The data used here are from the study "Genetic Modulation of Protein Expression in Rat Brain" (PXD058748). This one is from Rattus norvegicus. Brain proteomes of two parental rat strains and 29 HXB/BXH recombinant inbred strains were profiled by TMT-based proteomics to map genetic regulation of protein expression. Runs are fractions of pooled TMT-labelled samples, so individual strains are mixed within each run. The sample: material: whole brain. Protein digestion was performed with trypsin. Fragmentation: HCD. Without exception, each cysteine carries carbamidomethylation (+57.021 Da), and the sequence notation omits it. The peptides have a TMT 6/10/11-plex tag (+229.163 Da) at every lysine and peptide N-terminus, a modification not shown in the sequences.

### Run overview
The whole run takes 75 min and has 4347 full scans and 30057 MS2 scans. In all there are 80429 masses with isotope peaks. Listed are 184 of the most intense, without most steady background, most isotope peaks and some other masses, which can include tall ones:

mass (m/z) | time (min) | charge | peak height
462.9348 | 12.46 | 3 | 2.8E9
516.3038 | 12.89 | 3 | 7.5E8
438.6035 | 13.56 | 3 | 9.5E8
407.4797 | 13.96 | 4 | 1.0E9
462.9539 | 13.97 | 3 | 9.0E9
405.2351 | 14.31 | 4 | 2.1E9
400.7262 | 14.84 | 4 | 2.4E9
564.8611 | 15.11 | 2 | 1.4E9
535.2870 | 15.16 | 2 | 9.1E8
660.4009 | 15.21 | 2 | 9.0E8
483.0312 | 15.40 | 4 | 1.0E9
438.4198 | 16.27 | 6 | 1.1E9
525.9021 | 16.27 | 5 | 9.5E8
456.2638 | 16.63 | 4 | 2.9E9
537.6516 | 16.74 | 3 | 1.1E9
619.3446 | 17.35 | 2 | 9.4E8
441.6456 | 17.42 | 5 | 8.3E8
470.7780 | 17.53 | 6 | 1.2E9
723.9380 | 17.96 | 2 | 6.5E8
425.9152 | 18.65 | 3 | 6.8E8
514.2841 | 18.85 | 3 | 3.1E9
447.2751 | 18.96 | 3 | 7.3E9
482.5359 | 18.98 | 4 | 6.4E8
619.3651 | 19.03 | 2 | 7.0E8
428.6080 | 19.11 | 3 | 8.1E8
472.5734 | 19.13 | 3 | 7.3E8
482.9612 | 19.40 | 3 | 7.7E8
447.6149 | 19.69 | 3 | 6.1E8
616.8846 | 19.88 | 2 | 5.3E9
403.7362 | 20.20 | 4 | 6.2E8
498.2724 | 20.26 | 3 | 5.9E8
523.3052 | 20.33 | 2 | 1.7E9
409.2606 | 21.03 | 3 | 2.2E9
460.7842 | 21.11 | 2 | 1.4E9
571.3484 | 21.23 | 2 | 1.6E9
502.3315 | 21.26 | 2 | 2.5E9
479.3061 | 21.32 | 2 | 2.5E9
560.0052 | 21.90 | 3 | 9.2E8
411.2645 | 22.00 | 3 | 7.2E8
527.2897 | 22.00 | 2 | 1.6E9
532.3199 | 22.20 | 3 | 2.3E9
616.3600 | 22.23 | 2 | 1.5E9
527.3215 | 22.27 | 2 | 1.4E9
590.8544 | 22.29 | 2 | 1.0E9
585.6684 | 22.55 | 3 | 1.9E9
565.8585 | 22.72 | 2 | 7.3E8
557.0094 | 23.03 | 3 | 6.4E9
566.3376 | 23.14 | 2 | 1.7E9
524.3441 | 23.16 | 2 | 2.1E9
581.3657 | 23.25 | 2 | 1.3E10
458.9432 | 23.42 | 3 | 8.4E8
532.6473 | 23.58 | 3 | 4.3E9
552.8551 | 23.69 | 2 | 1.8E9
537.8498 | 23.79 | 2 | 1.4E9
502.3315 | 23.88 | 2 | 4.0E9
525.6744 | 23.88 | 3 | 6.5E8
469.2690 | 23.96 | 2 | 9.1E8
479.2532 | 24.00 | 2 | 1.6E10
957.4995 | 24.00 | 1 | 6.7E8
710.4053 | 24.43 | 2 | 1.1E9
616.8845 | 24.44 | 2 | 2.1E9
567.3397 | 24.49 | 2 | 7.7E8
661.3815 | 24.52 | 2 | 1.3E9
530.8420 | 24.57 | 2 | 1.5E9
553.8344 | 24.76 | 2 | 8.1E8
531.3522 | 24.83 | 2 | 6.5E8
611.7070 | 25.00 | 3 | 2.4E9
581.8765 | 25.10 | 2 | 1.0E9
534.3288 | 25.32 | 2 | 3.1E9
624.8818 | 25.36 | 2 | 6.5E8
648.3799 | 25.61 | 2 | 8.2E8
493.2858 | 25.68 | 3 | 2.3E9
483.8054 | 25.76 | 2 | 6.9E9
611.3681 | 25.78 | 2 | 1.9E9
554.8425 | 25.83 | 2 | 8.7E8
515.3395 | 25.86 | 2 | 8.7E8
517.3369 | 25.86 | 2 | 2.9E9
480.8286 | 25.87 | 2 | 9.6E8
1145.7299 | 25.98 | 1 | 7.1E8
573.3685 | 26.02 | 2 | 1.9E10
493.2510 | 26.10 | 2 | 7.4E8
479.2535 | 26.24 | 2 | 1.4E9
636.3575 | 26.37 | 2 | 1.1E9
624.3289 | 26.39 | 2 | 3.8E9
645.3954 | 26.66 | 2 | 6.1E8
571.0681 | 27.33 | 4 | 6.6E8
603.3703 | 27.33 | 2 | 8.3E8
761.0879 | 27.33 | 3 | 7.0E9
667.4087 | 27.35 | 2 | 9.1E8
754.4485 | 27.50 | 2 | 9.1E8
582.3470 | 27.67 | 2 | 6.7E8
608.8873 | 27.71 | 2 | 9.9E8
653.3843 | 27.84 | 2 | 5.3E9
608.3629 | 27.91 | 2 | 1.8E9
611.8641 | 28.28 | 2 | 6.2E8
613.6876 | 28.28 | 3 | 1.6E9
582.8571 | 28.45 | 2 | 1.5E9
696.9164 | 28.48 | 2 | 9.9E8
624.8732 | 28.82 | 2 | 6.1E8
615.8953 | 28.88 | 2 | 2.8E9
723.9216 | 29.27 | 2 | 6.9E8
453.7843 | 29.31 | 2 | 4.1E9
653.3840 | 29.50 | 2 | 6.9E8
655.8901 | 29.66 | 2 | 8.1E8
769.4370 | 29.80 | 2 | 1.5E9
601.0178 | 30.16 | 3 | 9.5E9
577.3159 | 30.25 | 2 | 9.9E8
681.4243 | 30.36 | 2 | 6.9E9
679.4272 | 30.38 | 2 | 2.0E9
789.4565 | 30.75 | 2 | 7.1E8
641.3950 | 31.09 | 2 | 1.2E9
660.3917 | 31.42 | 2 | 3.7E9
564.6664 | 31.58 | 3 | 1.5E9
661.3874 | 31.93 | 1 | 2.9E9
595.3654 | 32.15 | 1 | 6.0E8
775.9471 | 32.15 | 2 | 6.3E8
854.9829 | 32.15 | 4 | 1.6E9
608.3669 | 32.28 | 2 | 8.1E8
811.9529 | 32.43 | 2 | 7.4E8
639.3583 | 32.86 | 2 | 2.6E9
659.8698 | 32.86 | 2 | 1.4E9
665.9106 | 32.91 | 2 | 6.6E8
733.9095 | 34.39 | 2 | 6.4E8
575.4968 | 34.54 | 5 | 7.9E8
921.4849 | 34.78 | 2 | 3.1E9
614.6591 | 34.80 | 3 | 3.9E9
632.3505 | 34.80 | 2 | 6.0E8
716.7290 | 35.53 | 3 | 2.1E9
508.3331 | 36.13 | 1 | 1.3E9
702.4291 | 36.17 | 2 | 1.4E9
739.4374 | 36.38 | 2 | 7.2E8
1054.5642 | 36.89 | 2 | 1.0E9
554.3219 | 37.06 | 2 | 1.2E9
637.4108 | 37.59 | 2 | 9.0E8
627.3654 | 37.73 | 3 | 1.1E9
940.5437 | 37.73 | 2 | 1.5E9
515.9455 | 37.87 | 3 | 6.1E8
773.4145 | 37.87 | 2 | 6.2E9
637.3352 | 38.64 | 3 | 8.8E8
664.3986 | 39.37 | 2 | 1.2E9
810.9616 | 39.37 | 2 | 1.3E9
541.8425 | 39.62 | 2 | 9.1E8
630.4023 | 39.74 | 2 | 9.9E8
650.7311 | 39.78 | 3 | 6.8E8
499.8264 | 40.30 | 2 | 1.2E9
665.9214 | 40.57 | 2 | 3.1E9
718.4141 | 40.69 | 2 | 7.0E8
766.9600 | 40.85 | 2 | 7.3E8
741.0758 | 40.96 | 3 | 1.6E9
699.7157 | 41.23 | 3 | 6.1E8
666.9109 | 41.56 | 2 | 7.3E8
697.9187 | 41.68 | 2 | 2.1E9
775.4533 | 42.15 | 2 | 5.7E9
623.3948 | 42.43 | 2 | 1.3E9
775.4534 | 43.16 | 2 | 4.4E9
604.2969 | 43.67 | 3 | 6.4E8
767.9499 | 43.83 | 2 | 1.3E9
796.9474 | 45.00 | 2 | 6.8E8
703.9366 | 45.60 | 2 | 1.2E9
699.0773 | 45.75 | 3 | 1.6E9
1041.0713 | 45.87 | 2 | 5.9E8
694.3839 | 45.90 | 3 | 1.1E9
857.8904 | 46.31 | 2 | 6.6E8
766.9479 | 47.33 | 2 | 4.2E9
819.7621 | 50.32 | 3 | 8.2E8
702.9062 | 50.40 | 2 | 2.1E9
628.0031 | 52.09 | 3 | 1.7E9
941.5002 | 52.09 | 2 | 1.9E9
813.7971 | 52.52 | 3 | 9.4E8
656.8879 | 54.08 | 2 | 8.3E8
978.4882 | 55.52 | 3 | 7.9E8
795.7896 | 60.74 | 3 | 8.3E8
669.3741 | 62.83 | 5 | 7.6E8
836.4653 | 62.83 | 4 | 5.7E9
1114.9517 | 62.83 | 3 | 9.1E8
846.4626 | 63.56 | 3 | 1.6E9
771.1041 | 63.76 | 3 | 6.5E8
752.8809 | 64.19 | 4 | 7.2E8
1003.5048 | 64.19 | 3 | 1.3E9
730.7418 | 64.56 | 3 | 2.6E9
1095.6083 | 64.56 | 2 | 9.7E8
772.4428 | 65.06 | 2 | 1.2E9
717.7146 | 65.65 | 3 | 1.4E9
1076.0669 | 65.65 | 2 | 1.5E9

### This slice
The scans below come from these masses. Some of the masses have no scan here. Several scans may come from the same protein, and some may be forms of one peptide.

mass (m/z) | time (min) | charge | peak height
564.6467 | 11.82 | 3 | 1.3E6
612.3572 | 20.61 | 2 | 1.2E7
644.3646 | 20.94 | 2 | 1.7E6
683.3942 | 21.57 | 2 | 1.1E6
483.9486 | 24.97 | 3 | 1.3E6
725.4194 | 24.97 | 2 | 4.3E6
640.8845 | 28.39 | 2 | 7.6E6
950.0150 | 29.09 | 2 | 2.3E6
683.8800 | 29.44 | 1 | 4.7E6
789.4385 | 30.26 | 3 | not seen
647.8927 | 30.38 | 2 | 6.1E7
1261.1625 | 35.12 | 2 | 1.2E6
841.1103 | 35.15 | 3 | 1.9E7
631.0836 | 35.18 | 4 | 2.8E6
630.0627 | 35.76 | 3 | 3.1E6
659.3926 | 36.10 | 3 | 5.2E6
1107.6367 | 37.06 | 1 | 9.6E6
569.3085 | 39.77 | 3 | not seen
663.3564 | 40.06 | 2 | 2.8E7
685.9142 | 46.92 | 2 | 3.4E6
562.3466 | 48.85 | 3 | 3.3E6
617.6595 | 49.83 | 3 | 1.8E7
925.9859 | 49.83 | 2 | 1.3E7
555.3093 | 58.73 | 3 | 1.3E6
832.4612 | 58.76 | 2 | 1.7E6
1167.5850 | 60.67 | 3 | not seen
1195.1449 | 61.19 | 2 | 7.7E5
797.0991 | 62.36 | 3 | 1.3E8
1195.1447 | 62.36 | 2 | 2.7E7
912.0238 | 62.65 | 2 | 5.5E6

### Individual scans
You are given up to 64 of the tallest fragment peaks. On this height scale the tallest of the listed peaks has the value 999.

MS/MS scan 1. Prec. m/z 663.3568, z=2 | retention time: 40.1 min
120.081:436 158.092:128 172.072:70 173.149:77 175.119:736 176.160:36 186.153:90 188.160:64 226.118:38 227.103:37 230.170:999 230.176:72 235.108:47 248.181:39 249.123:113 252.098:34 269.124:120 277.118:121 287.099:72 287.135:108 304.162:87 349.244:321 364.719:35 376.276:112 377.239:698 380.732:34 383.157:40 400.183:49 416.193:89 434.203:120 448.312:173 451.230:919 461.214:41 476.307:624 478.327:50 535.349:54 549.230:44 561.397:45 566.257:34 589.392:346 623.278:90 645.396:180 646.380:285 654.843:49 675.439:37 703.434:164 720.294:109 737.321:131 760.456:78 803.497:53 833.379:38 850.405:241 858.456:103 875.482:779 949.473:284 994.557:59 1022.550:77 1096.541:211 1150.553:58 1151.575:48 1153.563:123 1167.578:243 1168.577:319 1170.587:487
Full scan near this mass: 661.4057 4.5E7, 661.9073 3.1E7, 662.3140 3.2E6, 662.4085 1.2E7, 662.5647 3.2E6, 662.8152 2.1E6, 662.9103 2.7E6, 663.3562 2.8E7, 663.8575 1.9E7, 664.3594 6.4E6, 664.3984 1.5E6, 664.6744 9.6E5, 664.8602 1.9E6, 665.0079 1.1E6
Interpretation: FVLNGDFER (0.99)
Source protein: Contactin-associated protein 1 (Cntnap1, P97846)
Interpreted peaks: {"120.081": "immonium F", "158.092": "y1-NH3", "172.072": "int NG", "175.119": "y1", "230.170": "whole tag", "249.123": "int FE-CO", "277.118": "int FE", "287.099": "int NGD", "287.135": "y2-NH3", "304.162": "y2", "349.244": "a1", "377.239": "b1", "400.183": "int LNGD", "434.203": "y3-NH3", "448.312": "a2", "451.230": "y3", "476.307": "b2", "549.230": "y4-NH3", "561.397": "a3", "566.257": "y4", "589.392": "b3", "623.278": "y5", "654.843": "precursor-NH3++", "675.439": "a4", "703.434": "b4", "720.294": "y6-NH3", "737.321": "y6", "760.456": "b5", "833.379": "y7-NH3", "850.405": "y7", "858.456": "b6-NH3", "875.482": "b6", "949.473": "y8", "994.557": "a7", "1022.550": "b7"}

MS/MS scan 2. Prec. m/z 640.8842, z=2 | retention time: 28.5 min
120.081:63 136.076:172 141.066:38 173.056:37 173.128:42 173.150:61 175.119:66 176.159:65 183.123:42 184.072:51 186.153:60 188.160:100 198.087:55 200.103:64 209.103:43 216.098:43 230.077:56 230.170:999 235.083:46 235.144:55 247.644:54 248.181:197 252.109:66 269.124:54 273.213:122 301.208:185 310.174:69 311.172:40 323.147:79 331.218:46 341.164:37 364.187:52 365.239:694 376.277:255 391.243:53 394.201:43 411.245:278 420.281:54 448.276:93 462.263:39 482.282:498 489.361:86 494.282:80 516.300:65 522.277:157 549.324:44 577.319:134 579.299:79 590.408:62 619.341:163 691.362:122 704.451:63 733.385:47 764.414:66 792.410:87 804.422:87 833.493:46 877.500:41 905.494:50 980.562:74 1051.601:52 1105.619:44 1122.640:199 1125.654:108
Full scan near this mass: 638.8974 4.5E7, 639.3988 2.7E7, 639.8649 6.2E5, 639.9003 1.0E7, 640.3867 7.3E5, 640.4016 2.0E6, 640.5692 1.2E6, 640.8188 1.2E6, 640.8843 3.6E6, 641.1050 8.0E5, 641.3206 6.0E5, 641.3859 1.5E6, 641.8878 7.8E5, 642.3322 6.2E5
Interpretation: AFENTLK (0.99)
Source protein: Diacylglycerol kinase (Dgkd, A0ABK0M875)
Interpreted peaks: {"120.081": "immonium F", "230.170": "whole tag", "273.213": "a1", "301.208": "b1", "376.277": "y1", "420.281": "a2", "448.276": "b2", "489.361": "y2", "549.324": "a3", "577.319": "b3", "590.408": "y3", "691.362": "b4", "704.451": "y4", "764.414": "a5", "792.410": "b5", "833.493": "y5", "877.500": "a6", "905.494": "b6", "980.562": "y6"}

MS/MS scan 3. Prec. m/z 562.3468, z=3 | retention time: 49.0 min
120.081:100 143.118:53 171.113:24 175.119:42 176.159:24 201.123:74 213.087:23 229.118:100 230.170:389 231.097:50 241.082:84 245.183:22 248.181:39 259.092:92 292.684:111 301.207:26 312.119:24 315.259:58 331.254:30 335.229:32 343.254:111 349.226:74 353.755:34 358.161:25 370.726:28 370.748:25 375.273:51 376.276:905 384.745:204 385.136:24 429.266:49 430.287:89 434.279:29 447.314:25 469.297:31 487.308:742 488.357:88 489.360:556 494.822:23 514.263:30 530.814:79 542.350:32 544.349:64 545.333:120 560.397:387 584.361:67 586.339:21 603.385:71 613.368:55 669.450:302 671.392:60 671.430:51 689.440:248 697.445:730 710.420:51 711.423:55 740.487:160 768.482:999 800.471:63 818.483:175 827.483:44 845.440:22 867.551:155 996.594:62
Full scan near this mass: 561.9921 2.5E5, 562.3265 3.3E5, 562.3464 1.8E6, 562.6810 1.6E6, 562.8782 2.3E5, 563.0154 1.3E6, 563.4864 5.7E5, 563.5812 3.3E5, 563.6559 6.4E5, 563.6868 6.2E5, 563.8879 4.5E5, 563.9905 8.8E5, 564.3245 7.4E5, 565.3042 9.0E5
Interpretation: LSGPLAVEEALK (0.99)
Source protein: F-actin monooxygenase (Mical3, A0A8I6A4K7)
Interpreted peaks: {"143.118": "int AV-CO", "171.113": "int AV", "201.123": "int VE-CO", "229.118": "int VE", "230.170": "whole tag", "231.097": "int EE-CO", "241.082": "int EE-H2O", "245.183": "y2++", "259.092": "int EE", "315.259": "a1", "343.254": "b1", "358.161": "int VEE", "376.276": "y1", "430.287": "b2", "469.297": "b3-H2O", "487.308": "b3", "489.360": "y2", "560.397": "y3", "584.361": "b4", "669.450": "a5", "671.430": "y4-H2O", "689.440": "y4", "697.445": "b5", "740.487": "a6", "768.482": "b6", "800.471": "y5-H2O", "818.483": "y5", "867.551": "b7", "996.594": "b8"}

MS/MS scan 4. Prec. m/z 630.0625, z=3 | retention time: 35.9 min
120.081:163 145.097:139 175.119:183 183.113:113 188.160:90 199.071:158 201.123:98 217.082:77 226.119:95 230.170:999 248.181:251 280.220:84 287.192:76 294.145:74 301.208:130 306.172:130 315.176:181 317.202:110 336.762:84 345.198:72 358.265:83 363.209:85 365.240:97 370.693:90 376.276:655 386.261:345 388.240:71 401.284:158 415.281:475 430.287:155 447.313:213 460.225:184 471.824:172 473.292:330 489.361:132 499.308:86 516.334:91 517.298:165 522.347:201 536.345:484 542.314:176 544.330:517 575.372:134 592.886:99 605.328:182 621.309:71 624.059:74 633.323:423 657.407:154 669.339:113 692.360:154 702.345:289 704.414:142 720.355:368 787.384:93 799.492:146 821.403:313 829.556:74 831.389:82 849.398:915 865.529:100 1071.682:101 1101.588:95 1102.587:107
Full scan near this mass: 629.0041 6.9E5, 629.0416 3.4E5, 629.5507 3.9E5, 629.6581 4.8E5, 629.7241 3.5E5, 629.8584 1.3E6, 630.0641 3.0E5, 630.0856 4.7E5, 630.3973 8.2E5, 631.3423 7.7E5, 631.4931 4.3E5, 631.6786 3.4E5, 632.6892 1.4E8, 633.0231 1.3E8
Interpretation: KLELELEQAK (0.99)
Source protein: Pre-mRNA cleavage complex 2 protein Pcf11 (Pcf11, A0A8I6GJT1)
Interpreted peaks: {"230.170": "whole tag", "358.265": "y1-H2O", "376.276": "y1", "415.281": "b3++", "430.287": "y2-NH3", "447.313": "y2", "471.824": "b4++", "536.345": "b5++", "575.372": "y3", "592.886": "b6++", "624.059": "precursor-H2O+++", "657.407": "b7++", "704.414": "y4", "799.492": "y5-H2O", "829.556": "b3", "1071.682": "b5"}

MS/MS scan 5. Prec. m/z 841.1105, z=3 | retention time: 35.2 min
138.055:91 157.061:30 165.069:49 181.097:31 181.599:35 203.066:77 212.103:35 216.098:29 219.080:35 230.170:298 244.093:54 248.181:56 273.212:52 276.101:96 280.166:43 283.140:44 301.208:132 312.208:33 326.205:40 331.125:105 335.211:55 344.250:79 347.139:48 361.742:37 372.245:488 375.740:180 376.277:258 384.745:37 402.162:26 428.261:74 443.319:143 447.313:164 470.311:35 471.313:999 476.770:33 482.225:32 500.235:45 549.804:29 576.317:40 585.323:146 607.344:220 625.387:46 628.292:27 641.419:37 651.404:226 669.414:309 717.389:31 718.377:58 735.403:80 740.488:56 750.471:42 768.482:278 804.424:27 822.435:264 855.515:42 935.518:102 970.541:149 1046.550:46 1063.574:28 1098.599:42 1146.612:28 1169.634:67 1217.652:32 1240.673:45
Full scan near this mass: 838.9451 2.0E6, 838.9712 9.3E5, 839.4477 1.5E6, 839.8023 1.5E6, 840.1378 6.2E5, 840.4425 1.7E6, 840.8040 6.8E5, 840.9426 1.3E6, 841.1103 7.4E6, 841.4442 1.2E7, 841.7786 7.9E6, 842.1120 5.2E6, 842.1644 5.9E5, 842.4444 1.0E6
Interpretation: AAVPTVSDQAAAM[Oxidation]QLSQCAK (0.99)
Source protein: Talin 2 (Tln2, D3ZA84)
Interpreted peaks: {"203.066": "int SD", "216.098": "int SQ", "219.080": "int AM[Oxidation]", "230.170": "whole tag", "244.093": "int DQ", "273.212": "a1", "276.101": "int M[Oxidation]Q", "301.208": "b1", "331.125": "int SDQ", "344.250": "a2", "347.139": "int AM[Oxidation]Q", "372.245": "b2", "376.277": "y1", "402.162": "int SDQA", "443.319": "a3", "447.313": "y2", "471.313": "b3", "500.235": "int PTVSD", "607.344": "y3", "628.292": "int PTVSDQ", "641.419": "a5", "651.404": "b5-H2O", "669.414": "b5", "717.389": "y4-H2O", "718.377": "y4-NH3", "735.403": "y4", "740.488": "a6", "750.471": "b6-H2O", "768.482": "b6", "804.424": "y5-H2O", "822.435": "y5", "855.515": "b7", "935.518": "y6", "970.541": "b8", "1046.550": "y7-NH3", "1063.574": "y7", "1098.599": "b9", "1146.612": "y8-CH4SO", "1169.634": "b10", "1217.652": "y9-CH4SO", "1240.673": "b11"}

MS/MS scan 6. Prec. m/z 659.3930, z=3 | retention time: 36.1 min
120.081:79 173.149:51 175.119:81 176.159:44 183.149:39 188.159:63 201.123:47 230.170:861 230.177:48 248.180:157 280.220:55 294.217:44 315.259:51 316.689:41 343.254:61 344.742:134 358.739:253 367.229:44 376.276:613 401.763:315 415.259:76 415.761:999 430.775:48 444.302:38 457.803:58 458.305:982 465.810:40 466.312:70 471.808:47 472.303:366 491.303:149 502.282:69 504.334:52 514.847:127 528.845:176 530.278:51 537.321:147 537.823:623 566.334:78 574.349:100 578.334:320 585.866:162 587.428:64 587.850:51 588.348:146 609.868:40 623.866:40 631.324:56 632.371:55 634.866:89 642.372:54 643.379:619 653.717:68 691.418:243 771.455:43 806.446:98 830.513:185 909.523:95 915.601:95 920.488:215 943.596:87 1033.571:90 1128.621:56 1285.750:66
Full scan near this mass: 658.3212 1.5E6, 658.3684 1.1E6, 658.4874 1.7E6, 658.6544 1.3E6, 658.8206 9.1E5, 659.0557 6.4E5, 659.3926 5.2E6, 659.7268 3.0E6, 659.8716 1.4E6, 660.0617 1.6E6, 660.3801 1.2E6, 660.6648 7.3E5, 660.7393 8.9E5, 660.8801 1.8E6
Interpretation: KENIINDLSDK (0.99)
Source protein: RB1-inducible coiled-coil protein 1 (Rb1cc1, D3ZHK4)
Interpreted peaks: {"201.123": "int LS", "230.170": "whole tag", "294.217": "b1++", "358.739": "b2++", "376.276": "y1", "415.761": "b3++", "472.303": "b4++", "491.303": "y2", "528.845": "b5++", "578.334": "y3", "585.866": "b6++", "587.428": "b1", "634.866": "b7-NH3++", "643.379": "b7++", "653.717": "precursor-NH3+++", "691.418": "y4", "806.446": "y5", "830.513": "b3", "915.601": "a4", "920.488": "y6", "943.596": "b4", "1033.571": "y7", "1285.750": "b7"}

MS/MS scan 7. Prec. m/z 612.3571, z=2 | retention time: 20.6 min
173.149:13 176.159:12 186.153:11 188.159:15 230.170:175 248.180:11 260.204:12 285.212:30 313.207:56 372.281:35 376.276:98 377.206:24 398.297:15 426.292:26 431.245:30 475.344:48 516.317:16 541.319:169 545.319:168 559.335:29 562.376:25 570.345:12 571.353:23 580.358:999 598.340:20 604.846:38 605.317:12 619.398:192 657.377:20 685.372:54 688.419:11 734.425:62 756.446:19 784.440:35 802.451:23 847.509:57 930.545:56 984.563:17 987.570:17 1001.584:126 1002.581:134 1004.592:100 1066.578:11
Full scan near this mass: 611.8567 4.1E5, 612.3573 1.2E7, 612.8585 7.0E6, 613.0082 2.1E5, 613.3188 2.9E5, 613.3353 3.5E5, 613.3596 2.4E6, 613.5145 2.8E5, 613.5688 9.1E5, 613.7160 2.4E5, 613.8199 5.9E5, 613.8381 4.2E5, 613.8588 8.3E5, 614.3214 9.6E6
Interpretation: M[Oxidation]LDGSVK (0.99)
Source protein: Talin 2 (Tln2, D3ZA84)
Interpreted peaks: {"230.170": "whole tag", "376.276": "y1", "377.206": "b1", "426.292": "b2-CH4SO", "475.344": "y2", "541.319": "b3-CH4SO", "562.376": "y3", "580.358": "precursor-CH4SO++", "598.340": "b4-CH4SO", "605.317": "b3", "619.398": "y4", "685.372": "b5-CH4SO", "734.425": "y5", "784.440": "b6-CH4SO", "847.509": "y6"}

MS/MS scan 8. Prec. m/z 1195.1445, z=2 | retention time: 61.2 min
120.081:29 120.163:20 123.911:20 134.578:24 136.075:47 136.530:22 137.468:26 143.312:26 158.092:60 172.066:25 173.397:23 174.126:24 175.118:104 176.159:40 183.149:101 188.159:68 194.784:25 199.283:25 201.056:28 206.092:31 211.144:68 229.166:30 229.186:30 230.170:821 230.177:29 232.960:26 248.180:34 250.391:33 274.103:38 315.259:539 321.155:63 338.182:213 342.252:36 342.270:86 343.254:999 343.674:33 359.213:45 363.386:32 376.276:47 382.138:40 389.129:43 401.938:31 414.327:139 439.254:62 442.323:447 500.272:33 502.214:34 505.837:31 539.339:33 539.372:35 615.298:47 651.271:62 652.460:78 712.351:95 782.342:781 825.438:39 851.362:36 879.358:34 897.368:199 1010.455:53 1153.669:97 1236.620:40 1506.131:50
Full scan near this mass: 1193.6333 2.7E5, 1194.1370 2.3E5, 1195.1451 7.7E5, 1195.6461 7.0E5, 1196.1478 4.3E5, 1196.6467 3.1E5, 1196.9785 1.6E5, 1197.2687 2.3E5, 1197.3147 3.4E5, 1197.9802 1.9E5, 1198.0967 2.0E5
Interpretation: LVPLLDTGDIIIDGGNSEYR (0.99)
Source protein: 6-phosphogluconate dehydrogenase, decarboxylating (Pgd, P85968)
Interpreted peaks: {"136.075": "immonium Y", "158.092": "y1-NH3", "175.118": "y1", "183.149": "int PL-CO", "211.144": "int PL", "230.170": "whole tag", "274.103": "int DTG", "315.259": "a1", "321.155": "y2-NH3", "338.182": "y2", "343.254": "b1", "389.129": "int DTGD", "414.327": "a2", "439.254": "int PLLD", "442.323": "b2", "539.372": "b3", "651.271": "y5-NH3", "652.460": "b4", "782.342": "y7", "879.358": "y8-H2O", "897.368": "y8", "1010.455": "y9", "1153.669": "b9", "1236.620": "y11"}

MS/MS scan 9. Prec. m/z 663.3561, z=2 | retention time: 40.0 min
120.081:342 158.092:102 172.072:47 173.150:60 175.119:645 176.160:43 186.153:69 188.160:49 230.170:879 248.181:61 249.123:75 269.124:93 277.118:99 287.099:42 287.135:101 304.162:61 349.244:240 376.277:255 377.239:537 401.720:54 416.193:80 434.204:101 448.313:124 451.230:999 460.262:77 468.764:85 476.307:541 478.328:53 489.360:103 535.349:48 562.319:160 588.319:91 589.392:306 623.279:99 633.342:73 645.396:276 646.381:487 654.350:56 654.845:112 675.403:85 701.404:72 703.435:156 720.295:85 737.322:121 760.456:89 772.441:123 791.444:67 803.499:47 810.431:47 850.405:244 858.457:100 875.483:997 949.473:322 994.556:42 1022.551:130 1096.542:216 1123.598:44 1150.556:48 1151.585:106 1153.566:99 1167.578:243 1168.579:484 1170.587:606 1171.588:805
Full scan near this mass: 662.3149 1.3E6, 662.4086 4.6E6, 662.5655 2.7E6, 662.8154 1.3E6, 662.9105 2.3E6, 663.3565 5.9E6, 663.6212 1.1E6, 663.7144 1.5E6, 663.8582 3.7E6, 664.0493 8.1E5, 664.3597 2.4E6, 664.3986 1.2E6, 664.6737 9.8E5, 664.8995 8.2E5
The same precursor as scan 1 and at about the same time. The peaks in common include scan 1's b7, y1, y2, y3, y5, y6, y7 and y8.
Interpretation: FVLNGDFER (0.99)
Source protein: Contactin-associated protein 1 (Cntnap1, P97846)
Interpreted peaks: {"120.081": "immonium F", "158.092": "y1-NH3", "172.072": "int NG", "175.119": "y1", "230.170": "whole tag", "249.123": "int FE-CO", "277.118": "int FE", "287.099": "int NGD", "287.135": "y2-NH3", "304.162": "y2", "349.244": "a1", "377.239": "b1", "434.204": "y3-NH3", "448.313": "a2", "451.230": "y3", "476.307": "b2", "589.392": "b3", "623.279": "y5", "654.350": "precursor-H2O++", "654.845": "precursor-NH3++", "703.435": "b4", "720.295": "y6-NH3", "737.322": "y6", "760.456": "b5", "850.405": "y7", "858.457": "b6-NH3", "875.483": "b6", "949.473": "y8", "994.556": "a7", "1022.551": "b7", "1123.598": "a8", "1151.585": "b8"}

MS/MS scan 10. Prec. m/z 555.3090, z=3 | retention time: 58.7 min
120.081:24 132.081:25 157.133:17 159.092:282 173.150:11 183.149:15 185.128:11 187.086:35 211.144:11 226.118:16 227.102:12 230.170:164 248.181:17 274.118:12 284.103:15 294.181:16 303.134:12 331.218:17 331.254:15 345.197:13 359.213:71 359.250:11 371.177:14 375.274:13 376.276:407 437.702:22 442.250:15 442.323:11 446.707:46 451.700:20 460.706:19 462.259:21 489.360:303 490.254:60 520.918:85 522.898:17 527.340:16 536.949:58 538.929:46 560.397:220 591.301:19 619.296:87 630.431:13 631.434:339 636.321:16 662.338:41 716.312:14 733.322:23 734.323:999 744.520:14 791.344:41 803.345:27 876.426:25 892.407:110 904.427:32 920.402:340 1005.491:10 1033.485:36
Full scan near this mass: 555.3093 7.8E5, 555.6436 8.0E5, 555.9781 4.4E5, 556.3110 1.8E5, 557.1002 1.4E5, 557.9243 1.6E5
Interpretation: EMEDWIAALK (0.99)
Source protein: Diacylglycerol kinase (Dgkd, A0ABK0M875)
Interpreted peaks: {"157.133": "int IA-CO", "159.092": "immonium W", "185.128": "int IA", "230.170": "whole tag", "331.218": "a1", "359.213": "b1", "359.250": "y1-NH3", "376.276": "y1", "462.259": "a2", "489.360": "y2", "490.254": "b2", "560.397": "y3", "591.301": "a3", "619.296": "b3", "631.434": "y4", "716.312": "b4-H2O", "734.323": "b4", "744.520": "y5", "892.407": "a5", "920.402": "b5", "1005.491": "a6", "1033.485": "b6"}

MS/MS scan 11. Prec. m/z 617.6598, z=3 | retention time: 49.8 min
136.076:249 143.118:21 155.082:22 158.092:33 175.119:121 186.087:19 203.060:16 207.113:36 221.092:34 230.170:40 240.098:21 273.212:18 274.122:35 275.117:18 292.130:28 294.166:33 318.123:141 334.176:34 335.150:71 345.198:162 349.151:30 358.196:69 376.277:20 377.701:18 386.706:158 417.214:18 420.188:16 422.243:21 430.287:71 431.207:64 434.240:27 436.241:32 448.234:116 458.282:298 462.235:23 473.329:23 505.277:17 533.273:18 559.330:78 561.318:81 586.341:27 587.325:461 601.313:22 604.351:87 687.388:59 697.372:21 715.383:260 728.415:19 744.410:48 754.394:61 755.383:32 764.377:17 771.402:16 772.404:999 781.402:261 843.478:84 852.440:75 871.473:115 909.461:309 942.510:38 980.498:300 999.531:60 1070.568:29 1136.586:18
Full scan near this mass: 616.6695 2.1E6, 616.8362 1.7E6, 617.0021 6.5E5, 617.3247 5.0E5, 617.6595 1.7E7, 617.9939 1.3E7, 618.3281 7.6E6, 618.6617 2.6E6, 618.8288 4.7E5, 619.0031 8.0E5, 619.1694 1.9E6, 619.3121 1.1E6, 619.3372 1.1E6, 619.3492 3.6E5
Interpretation: DLEQGVAGAYGLLCR (0.99)
Source protein: Glyoxylate reductase/hydroxypyruvate reductase (Grhpr, A0A8J8XIM5)
Interpreted peaks: {"136.076": "immonium Y", "158.092": "y1-NH3", "175.119": "y1", "186.087": "int QG", "221.092": "int YG", "230.170": "whole tag", "274.122": "int LC", "292.130": "int GAY", "318.123": "y2-NH3", "334.176": "int YGL", "335.150": "y2", "345.198": "b1", "349.151": "int GAYG", "430.287": "a2", "431.207": "y3-NH3", "448.234": "y3", "458.282": "b2", "559.330": "a3", "561.318": "y4", "587.325": "b3", "601.313": "y5-NH3", "687.388": "a4", "697.372": "b4-H2O", "715.383": "b4", "744.410": "a5", "754.394": "b5-H2O", "755.383": "b5-NH3", "764.377": "y6-NH3", "772.404": "b5", "781.402": "y6", "843.478": "a6", "852.440": "y7", "871.473": "b6", "909.461": "y8", "942.510": "b7", "980.498": "y9", "999.531": "b8", "1070.568": "b9", "1136.586": "y11"}

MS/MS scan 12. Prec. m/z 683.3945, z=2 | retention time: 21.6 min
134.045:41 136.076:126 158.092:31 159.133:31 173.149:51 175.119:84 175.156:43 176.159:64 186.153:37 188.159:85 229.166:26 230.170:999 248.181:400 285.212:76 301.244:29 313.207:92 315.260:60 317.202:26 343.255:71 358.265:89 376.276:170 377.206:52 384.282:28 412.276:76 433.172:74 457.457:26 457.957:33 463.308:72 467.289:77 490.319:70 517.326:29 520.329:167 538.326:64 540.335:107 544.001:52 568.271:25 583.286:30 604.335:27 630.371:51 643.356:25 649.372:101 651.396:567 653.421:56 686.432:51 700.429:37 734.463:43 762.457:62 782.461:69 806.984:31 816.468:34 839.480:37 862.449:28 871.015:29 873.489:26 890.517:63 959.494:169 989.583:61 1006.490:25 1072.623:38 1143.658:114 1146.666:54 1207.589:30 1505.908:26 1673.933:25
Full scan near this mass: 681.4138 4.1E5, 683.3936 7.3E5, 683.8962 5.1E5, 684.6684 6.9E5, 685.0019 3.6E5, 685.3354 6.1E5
Interpretation: M[Oxidation]VQLEGSK (0.90)
Source protein: 6-phosphogluconate dehydrogenase, decarboxylating (Pgd, P85968)
Interpreted peaks: {"230.170": "whole tag", "358.265": "y1-H2O", "376.276": "y1", "377.206": "b1", "412.276": "b2-CH4SO", "463.308": "y2", "520.329": "y3", "540.335": "b3-CH4SO", "604.335": "b3", "649.372": "y4", "651.396": "precursor-CH4SO++", "653.421": "b4-CH4SO", "762.457": "y5", "782.461": "b5-CH4SO", "839.480": "b6-CH4SO", "873.489": "y6-NH3", "890.517": "y6", "989.583": "y7"}

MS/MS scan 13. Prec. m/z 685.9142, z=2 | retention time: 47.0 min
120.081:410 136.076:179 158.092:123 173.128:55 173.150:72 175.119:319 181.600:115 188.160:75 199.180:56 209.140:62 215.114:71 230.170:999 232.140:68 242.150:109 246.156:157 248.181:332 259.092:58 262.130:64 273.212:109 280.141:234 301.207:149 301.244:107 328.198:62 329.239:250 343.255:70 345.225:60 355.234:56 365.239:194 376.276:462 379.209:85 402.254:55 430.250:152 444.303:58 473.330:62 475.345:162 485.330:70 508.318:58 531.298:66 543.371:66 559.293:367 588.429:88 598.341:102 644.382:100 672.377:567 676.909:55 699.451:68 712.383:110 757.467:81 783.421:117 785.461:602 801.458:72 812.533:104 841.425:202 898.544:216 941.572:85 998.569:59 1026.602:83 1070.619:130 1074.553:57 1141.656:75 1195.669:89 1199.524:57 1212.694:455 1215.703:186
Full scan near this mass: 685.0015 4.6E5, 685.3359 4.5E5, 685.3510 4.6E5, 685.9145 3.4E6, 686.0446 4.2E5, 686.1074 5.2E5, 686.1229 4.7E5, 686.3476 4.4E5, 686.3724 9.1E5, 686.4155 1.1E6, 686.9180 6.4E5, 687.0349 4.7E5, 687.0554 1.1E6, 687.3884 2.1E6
Interpretation: AEELLIQLGR (0.99)
Source protein: Myosin heavy chain 14 (Myh14, A0A8I6A9A3)
Interpreted peaks: {"158.092": "y1-NH3", "175.119": "y1", "215.114": "y2-NH3", "230.170": "whole tag", "232.140": "y2", "273.212": "a1", "301.207": "b1", "328.198": "y3-NH3", "345.225": "y3", "355.234": "int LIQ", "402.254": "a2", "430.250": "b2", "531.298": "a3", "559.293": "b3", "644.382": "a4", "672.377": "b4", "676.909": "precursor-H2O++", "699.451": "y6", "757.467": "a5", "785.461": "b5", "812.533": "y7", "898.544": "b6", "941.572": "y8", "1026.602": "b7", "1070.619": "y9"}

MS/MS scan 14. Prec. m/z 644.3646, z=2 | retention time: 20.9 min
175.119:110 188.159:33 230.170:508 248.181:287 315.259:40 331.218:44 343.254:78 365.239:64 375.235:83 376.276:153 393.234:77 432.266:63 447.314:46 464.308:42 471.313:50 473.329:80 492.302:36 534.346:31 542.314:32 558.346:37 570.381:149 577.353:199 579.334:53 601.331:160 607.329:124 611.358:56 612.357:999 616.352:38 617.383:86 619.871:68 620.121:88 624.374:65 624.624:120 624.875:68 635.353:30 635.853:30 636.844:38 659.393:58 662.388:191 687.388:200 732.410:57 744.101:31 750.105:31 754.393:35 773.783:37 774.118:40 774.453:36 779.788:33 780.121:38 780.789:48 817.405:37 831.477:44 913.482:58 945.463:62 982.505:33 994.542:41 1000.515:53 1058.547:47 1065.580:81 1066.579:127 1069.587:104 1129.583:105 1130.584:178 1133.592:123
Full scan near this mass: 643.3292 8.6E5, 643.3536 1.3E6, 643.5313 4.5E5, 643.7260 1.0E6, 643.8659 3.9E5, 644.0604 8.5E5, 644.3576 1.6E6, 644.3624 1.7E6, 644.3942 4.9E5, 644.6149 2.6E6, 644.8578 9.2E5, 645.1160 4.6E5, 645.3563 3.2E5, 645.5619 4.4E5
Interpretation: LEEEINRR (0.70); else LQSEPESIR (0.15)
Another sequence also explains some of the peaks.
Source protein: Receptor-type tyrosine-protein phosphatase alpha (Ptpra, Q03348), if the peptide is right
Interpreted peaks, taking the likeliest candidate: {"175.119": "y1", "230.170": "whole tag", "315.259": "a1", "331.218": "y2", "343.254": "b1", "558.346": "y4", "601.331": "b3", "635.353": "precursor-H2O++", "635.853": "precursor-NH3++", "687.388": "y5", "945.463": "y7"}

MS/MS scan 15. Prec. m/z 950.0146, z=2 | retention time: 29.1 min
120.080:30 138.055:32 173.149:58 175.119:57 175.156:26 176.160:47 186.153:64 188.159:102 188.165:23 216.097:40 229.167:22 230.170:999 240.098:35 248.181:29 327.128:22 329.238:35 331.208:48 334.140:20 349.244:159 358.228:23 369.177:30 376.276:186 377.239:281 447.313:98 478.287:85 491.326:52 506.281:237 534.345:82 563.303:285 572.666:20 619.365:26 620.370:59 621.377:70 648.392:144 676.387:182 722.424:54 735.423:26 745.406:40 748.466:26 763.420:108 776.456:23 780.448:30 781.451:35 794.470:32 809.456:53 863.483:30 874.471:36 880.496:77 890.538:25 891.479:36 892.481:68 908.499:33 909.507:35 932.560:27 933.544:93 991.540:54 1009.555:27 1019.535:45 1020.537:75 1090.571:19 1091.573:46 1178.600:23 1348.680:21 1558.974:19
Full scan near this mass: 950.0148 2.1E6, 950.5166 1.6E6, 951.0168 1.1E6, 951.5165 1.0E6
Interpretation: FEGLSQQASTSSAK (0.99)
Source protein: Arf-GAP with SH3 domain, ANK repeat and PH domain-containing protein 1 (Asap1, Q1AAU6)
Interpreted peaks: {"120.080": "immonium F", "216.097": "int SQ", "230.170": "whole tag", "349.244": "a1", "376.276": "y1", "377.239": "b1", "447.313": "y2", "478.287": "a2", "506.281": "b2", "534.345": "y3", "563.303": "b3", "621.377": "y4", "648.392": "a4", "676.387": "b4", "722.424": "y5", "735.423": "a5", "745.406": "b5-H2O", "763.420": "b5", "809.456": "y6", "863.483": "a6", "880.496": "y7", "891.479": "b6", "991.540": "a7", "1019.535": "b7", "1090.571": "b8"}

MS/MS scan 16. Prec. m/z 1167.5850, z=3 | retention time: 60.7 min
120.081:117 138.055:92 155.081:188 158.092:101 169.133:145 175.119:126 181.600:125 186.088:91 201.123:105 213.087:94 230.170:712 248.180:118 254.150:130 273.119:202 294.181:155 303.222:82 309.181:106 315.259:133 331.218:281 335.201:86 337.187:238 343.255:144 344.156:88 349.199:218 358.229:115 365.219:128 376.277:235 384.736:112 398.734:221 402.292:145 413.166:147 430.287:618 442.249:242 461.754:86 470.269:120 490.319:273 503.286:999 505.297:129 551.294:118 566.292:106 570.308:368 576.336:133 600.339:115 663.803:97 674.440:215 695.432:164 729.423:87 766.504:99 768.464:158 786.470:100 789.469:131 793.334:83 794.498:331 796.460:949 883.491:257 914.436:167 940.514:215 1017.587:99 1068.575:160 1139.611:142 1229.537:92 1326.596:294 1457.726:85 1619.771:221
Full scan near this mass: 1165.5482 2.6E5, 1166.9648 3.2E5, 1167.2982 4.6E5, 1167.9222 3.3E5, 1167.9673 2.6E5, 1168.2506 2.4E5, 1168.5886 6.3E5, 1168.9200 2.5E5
Interpretation: LCPPVSGQAAMDIVVNPPVPGEESFEQFTR (0.90)
Source protein: alanine transaminase (Gpt2, Q7TP13)
Interpreted peaks: {"120.081": "immonium F", "158.092": "y1-NH3", "175.119": "y1", "230.170": "whole tag", "254.150": "int VPG", "273.119": "int SGQ", "294.181": "int PPV", "315.259": "a1", "343.255": "b1", "344.156": "int SGQA", "413.166": "int PGEE", "503.286": "b2", "551.294": "y4", "566.292": "int PPVSGQ", "600.339": "b3", "663.803": "y11++", "768.464": "a5", "796.460": "b5", "883.491": "b6", "914.436": "y7", "940.514": "b7", "1068.575": "b8", "1139.611": "b9", "1229.537": "y10", "1326.596": "y11", "1619.771": "y14"}

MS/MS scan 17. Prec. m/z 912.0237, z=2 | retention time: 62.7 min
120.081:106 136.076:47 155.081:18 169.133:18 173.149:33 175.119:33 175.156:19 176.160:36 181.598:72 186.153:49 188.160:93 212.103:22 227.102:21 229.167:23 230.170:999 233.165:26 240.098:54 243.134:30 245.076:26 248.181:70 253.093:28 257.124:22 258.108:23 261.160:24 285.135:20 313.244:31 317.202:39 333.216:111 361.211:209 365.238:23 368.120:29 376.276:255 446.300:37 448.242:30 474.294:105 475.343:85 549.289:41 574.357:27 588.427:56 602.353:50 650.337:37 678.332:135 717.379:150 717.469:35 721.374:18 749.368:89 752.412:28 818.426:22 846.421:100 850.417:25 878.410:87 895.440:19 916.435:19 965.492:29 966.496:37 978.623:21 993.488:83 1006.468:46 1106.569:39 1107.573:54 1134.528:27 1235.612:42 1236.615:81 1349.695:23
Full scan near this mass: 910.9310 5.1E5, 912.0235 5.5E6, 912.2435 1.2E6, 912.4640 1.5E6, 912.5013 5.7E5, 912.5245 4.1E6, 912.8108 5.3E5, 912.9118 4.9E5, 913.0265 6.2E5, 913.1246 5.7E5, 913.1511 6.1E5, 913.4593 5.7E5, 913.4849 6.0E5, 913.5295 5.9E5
Interpretation: MLQDEFLELVK (0.99)
Source protein: Protein SERAC1 (Serac1, A0ABK0L0E4)
Interpreted peaks: {"120.081": "immonium F", "230.170": "whole tag", "333.216": "a1", "361.211": "b1", "376.276": "y1", "446.300": "a2", "474.294": "b2", "475.343": "y2", "574.357": "a3", "588.427": "y3", "602.353": "b3", "717.379": "b4", "717.469": "y4", "818.426": "a5", "846.421": "b5", "965.492": "a6", "993.488": "b6", "1106.569": "b7", "1235.612": "b8"}

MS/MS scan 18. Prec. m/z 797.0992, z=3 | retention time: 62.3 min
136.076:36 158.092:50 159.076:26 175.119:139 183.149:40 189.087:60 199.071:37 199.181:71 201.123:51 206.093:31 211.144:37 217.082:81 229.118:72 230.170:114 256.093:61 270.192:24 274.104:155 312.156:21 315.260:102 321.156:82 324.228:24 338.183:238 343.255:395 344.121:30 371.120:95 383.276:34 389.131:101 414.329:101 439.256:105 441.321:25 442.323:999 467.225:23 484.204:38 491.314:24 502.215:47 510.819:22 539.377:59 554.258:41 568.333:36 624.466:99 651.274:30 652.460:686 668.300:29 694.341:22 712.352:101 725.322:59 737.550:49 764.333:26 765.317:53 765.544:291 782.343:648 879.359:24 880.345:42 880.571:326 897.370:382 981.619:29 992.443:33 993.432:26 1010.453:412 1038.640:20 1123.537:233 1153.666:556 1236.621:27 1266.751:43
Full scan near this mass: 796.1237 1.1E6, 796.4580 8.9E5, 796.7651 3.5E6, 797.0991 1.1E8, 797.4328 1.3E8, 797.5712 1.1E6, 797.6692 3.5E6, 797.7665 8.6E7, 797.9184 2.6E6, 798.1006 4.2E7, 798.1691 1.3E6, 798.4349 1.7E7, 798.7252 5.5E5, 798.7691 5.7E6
The same neutral mass as scan 8, at another charge. The peaks in common include scan 8's b4, b9, y1, y2, y7, y8, y9 and y11.
Interpretation: LVPLLDTGDIIIDGGNSEYR (0.99)
Source protein: 6-phosphogluconate dehydrogenase, decarboxylating (Pgd, P85968)
Interpreted peaks: {"136.076": "immonium Y", "158.092": "y1-NH3", "159.076": "int TG", "175.119": "y1", "183.149": "int PL-CO", "189.087": "int DT-CO", "199.071": "int DT-H2O", "201.123": "int LD-CO", "211.144": "int PL", "217.082": "int DT", "229.118": "int LD", "230.170": "whole tag", "256.093": "int DTG-H2O", "274.104": "int DTG", "315.260": "a1", "321.156": "y2-NH3", "324.228": "int PLL", "338.183": "y2", "343.255": "b1", "344.121": "int DGGN", "389.131": "int DTGD", "414.329": "a2", "439.256": "int PLLD", "442.323": "b2", "467.225": "y3", "539.377": "b3", "554.258": "y4", "624.466": "a4", "651.274": "y5-NH3", "652.460": "b4", "668.300": "y5", "725.322": "y6", "737.550": "a5", "764.333": "y7-H2O", "765.317": "y7-NH3", "765.544": "b5", "782.343": "y7", "879.359": "y8-H2O", "880.345": "y8-NH3", "880.571": "b6", "897.370": "y8", "981.619": "b7", "992.443": "y9-H2O", "993.432": "y9-NH3", "1010.453": "y9", "1038.640": "b8", "1123.537": "y10", "1153.666": "b9", "1236.621": "y11", "1266.751": "b10"}

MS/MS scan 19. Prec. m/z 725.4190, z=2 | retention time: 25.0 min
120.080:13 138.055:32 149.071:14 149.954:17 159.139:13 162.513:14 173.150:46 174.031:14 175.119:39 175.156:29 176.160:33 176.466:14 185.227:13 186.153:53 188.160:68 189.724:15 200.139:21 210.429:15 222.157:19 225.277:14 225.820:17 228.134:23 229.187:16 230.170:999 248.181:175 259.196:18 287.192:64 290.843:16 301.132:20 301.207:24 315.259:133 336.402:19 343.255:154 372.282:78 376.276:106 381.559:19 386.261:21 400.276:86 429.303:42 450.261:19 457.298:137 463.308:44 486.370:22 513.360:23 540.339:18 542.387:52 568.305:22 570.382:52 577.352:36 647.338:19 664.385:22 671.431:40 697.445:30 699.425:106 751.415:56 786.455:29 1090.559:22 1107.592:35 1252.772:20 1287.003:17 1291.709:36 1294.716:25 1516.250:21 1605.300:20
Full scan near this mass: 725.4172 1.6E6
Interpretation: LNLESSNSK (0.99)
Source protein: Cell division cycle protein 27 homolog (Cdc27, Q4V8A2)
Interpreted peaks: {"230.170": "whole tag", "315.259": "a1", "343.255": "b1", "376.276": "y1", "429.303": "a2", "457.298": "b2", "463.308": "y2", "542.387": "a3", "570.382": "b3", "577.352": "y3", "664.385": "y4", "671.431": "a4", "699.425": "b4", "751.415": "y5", "786.455": "b5", "1090.559": "y8-NH3", "1107.592": "y8"}

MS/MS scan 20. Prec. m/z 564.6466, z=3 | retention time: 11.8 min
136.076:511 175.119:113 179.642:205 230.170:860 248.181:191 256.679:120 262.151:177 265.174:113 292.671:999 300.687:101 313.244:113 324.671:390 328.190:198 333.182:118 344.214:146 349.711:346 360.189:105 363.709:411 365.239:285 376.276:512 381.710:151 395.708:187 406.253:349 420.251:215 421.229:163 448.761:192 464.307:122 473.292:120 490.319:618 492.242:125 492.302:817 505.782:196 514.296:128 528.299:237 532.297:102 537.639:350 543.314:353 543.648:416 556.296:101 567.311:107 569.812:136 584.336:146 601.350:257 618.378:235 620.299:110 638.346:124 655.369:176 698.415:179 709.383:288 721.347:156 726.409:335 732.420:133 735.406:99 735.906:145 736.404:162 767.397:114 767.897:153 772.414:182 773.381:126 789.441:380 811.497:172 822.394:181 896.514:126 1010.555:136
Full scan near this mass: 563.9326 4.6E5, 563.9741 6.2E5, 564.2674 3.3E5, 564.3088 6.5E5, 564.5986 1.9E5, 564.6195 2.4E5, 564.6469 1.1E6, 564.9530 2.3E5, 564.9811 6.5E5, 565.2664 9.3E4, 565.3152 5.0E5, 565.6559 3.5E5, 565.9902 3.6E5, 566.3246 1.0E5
Interpretation: RM[Oxidation]DAAIGNQNK (0.99)
Source protein: F-actin monooxygenase (Mical3, A0A8I6A4K7)
Interpreted peaks: {"230.170": "whole tag", "324.671": "b3++", "360.189": "b4++", "376.276": "y1", "395.708": "b5++", "473.292": "y2-NH3", "490.319": "y2", "543.314": "precursor-CH4SO+++", "543.648": "precursor-CH4SO+++ iso1", "584.336": "b3-CH4SO", "601.350": "y3-NH3", "618.378": "y3", "655.369": "b4-CH4SO", "726.409": "b5-CH4SO", "732.420": "y4", "772.414": "y5-NH3", "773.381": "b5-NH3", "789.441": "y5", "896.514": "b7-CH4SO", "1010.555": "b8-CH4SO"}

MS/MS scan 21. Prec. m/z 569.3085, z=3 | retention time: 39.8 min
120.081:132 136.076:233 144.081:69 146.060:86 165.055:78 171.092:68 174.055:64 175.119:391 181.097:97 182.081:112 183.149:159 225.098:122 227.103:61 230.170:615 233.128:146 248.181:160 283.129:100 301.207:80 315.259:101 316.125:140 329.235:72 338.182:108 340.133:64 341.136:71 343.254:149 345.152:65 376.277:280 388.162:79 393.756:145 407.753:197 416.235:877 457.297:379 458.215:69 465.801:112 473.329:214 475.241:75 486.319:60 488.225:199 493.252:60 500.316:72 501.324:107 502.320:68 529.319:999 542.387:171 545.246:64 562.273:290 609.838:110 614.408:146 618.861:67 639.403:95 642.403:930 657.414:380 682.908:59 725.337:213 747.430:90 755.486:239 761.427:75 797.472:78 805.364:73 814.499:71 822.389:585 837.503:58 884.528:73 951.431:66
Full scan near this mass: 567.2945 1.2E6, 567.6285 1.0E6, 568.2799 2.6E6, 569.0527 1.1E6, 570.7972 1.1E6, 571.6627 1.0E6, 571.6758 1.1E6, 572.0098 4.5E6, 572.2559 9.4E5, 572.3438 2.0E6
Interpretation: ADLLLEPYSHYR (0.99)
Source protein: Myosin heavy chain 14 (Myh14, A0A8I6A9A3)
Interpreted peaks: {"136.076": "immonium Y", "175.119": "y1", "225.098": "int SH", "227.103": "int EP", "230.170": "whole tag", "301.207": "b1", "338.182": "y2", "388.162": "int YSH", "416.235": "b2", "458.215": "y3-NH3", "475.241": "y3", "501.324": "a3", "529.319": "b3", "545.246": "y4-NH3", "562.273": "y4", "614.408": "a4", "642.403": "b4", "725.337": "y5", "755.486": "b5", "805.364": "y6-NH3", "822.389": "y6", "884.528": "b6", "951.431": "y7"}

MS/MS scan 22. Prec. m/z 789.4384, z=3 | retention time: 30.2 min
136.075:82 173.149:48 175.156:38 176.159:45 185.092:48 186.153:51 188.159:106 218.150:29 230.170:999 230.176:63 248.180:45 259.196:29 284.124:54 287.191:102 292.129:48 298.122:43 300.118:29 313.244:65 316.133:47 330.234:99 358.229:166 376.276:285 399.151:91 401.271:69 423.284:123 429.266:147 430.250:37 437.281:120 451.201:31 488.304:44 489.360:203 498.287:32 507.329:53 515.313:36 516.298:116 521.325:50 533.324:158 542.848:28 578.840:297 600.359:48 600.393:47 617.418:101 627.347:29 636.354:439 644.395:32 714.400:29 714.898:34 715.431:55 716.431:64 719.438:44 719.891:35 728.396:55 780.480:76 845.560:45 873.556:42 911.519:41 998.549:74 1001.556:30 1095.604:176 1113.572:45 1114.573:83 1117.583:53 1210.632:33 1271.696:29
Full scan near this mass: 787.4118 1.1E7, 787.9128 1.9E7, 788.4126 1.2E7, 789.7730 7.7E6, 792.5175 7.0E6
Interpretation: GAASKPADDPSMYQLK (0.99)
Source protein: Talin 2 (Tln2, D3ZA84)
Interpreted peaks: {"136.075": "immonium Y", "185.092": "int PS", "230.170": "whole tag", "259.196": "a1", "284.124": "int PAD", "287.191": "b1", "292.129": "int YQ", "298.122": "int PSM-H2O", "300.118": "int DPS", "316.133": "int PSM", "330.234": "a2", "358.229": "b2", "376.276": "y1", "399.151": "int PADD", "401.271": "a3", "429.266": "b3", "437.281": "b5++", "488.304": "a4", "489.360": "y2", "498.287": "b4-H2O", "516.298": "b4", "521.325": "b7++", "578.840": "b8++", "600.393": "y3-NH3", "617.418": "y3", "627.347": "b9-H2O++", "636.354": "b9++", "728.396": "b11++", "780.480": "y4", "845.560": "a5", "873.556": "b5", "911.519": "y5", "998.549": "y6", "1095.604": "y7", "1210.632": "y8", "1271.696": "b9"}

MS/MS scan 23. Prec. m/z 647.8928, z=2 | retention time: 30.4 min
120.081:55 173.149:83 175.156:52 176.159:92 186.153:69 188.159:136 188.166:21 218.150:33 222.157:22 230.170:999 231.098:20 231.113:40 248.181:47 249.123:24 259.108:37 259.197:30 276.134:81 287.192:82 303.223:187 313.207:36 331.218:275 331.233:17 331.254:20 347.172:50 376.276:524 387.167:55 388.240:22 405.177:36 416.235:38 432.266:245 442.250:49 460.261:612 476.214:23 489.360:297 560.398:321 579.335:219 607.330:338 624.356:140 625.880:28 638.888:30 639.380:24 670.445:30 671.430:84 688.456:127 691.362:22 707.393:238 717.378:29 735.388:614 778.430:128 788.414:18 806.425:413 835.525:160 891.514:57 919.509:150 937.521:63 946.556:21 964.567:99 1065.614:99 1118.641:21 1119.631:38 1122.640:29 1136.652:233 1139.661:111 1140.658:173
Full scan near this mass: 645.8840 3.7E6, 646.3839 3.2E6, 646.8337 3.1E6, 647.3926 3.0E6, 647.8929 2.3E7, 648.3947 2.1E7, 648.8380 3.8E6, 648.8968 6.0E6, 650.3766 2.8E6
Interpretation: TEFQALK (0.99)
Source protein: Neurabin-1 (Ppp1r9a, O35867)
Interpreted peaks: {"120.081": "immonium F", "230.170": "whole tag", "276.134": "int FQ", "303.223": "a1", "331.218": "b1", "347.172": "int FQA", "376.276": "y1", "387.167": "int EFQ-H2O", "405.177": "int EFQ", "432.266": "a2", "442.250": "b2-H2O", "460.261": "b2", "476.214": "int EFQA", "489.360": "y2", "560.398": "y3", "579.335": "a3", "607.330": "b3", "638.888": "precursor-H2O++", "639.380": "precursor-NH3++", "670.445": "y4-H2O", "671.430": "y4-NH3", "688.456": "y4", "707.393": "a4", "717.378": "b4-H2O", "735.388": "b4", "778.430": "a5", "788.414": "b5-H2O", "806.425": "b5", "835.525": "y5", "891.514": "a6", "919.509": "b6", "946.556": "y6-H2O", "964.567": "y6"}

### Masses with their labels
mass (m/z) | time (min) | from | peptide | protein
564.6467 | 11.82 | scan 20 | RM[Oxidation]DAAIGNQNK | Mical3
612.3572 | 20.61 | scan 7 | M[Oxidation]LDGSVK | Tln2
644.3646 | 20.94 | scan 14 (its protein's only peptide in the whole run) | LEEEINRR (uncertain) | Ptpra, if the peptide is right (rests on one peptide)
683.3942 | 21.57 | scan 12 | M[Oxidation]VQLEGSK | Pgd
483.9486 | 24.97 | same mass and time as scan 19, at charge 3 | LNLESSNSK | Cdc27
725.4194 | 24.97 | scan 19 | LNLESSNSK | Cdc27
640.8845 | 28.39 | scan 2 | AFENTLK | Dgkd
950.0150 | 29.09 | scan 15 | FEGLSQQASTSSAK | Asap1
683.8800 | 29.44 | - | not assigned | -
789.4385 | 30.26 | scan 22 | GAASKPADDPSMYQLK | Tln2
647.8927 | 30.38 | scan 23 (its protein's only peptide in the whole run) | TEFQALK | Ppp1r9a (rests on one peptide)
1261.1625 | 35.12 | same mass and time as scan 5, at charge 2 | AAVPTVSDQAAAM[Oxidation]QLSQCAK | Tln2
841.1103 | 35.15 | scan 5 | AAVPTVSDQAAAM[Oxidation]QLSQCAK | Tln2
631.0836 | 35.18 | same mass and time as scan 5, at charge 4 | AAVPTVSDQAAAM[Oxidation]QLSQCAK | Tln2
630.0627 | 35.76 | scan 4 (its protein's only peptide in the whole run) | KLELELEQAK | Pcf11 (rests on one peptide)
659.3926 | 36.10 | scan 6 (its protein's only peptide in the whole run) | KENIINDLSDK | Rb1cc1 (rests on one peptide)
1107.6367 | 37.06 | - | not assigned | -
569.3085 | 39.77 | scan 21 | ADLLLEPYSHYR | Myh14
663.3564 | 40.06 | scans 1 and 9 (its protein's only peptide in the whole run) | FVLNGDFER | Cntnap1 (rests on one peptide)
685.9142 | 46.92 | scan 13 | AEELLIQLGR | Myh14
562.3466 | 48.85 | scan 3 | LSGPLAVEEALK | Mical3
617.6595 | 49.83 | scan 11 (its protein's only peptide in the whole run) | DLEQGVAGAYGLLCR | Grhpr (rests on one peptide)
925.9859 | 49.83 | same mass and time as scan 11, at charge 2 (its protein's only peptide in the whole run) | DLEQGVAGAYGLLCR | Grhpr (rests on one peptide)
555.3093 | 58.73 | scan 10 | EMEDWIAALK | Dgkd
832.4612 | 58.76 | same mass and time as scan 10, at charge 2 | EMEDWIAALK | Dgkd
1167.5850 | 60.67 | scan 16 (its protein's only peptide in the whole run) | LCPPVSGQAAMDIVVNPPVPGEESFEQFTR | Gpt2 (rests on one peptide)
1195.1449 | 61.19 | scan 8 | LVPLLDTGDIIIDGGNSEYR | Pgd
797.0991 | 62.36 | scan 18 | LVPLLDTGDIIIDGGNSEYR | Pgd
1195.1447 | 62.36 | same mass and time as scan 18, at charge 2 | LVPLLDTGDIIIDGGNSEYR | Pgd
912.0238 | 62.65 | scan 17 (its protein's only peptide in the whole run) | MLQDEFLELVK | Serac1 (rests on one peptide)

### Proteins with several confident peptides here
- Scans 2 and 10: 2 peptides of Diacylglycerol kinase (Dgkd, A0ABK0M875). These scans cover residues 199-208 and 1012-1018 of its 1286 residues.
- Scans 3 and 20: 2 peptides of F-actin monooxygenase (Mical3, A0A8I6A4K7). These scans cover residues 711-721 and 1512-1523 of its 2200 residues.
- Scans 5, 7 and 22: 3 peptides of Talin 2 (Tln2, D3ZA84). These scans cover residues 96-102, 1010-1029 and 2103-2118 of its 2559 residues.
- Scans 8, 12 and 18: 2 peptides of 6-phosphogluconate dehydrogenase, decarboxylating (Pgd, P85968). These scans cover residues 88-107 and 309-316 of its 483 residues.
- Scans 13 and 21: 2 peptides of Myosin heavy chain 14 (Myh14, A0A8I6A9A3). These scans cover residues 321-332 and 1140-1149 of its 2041 residues.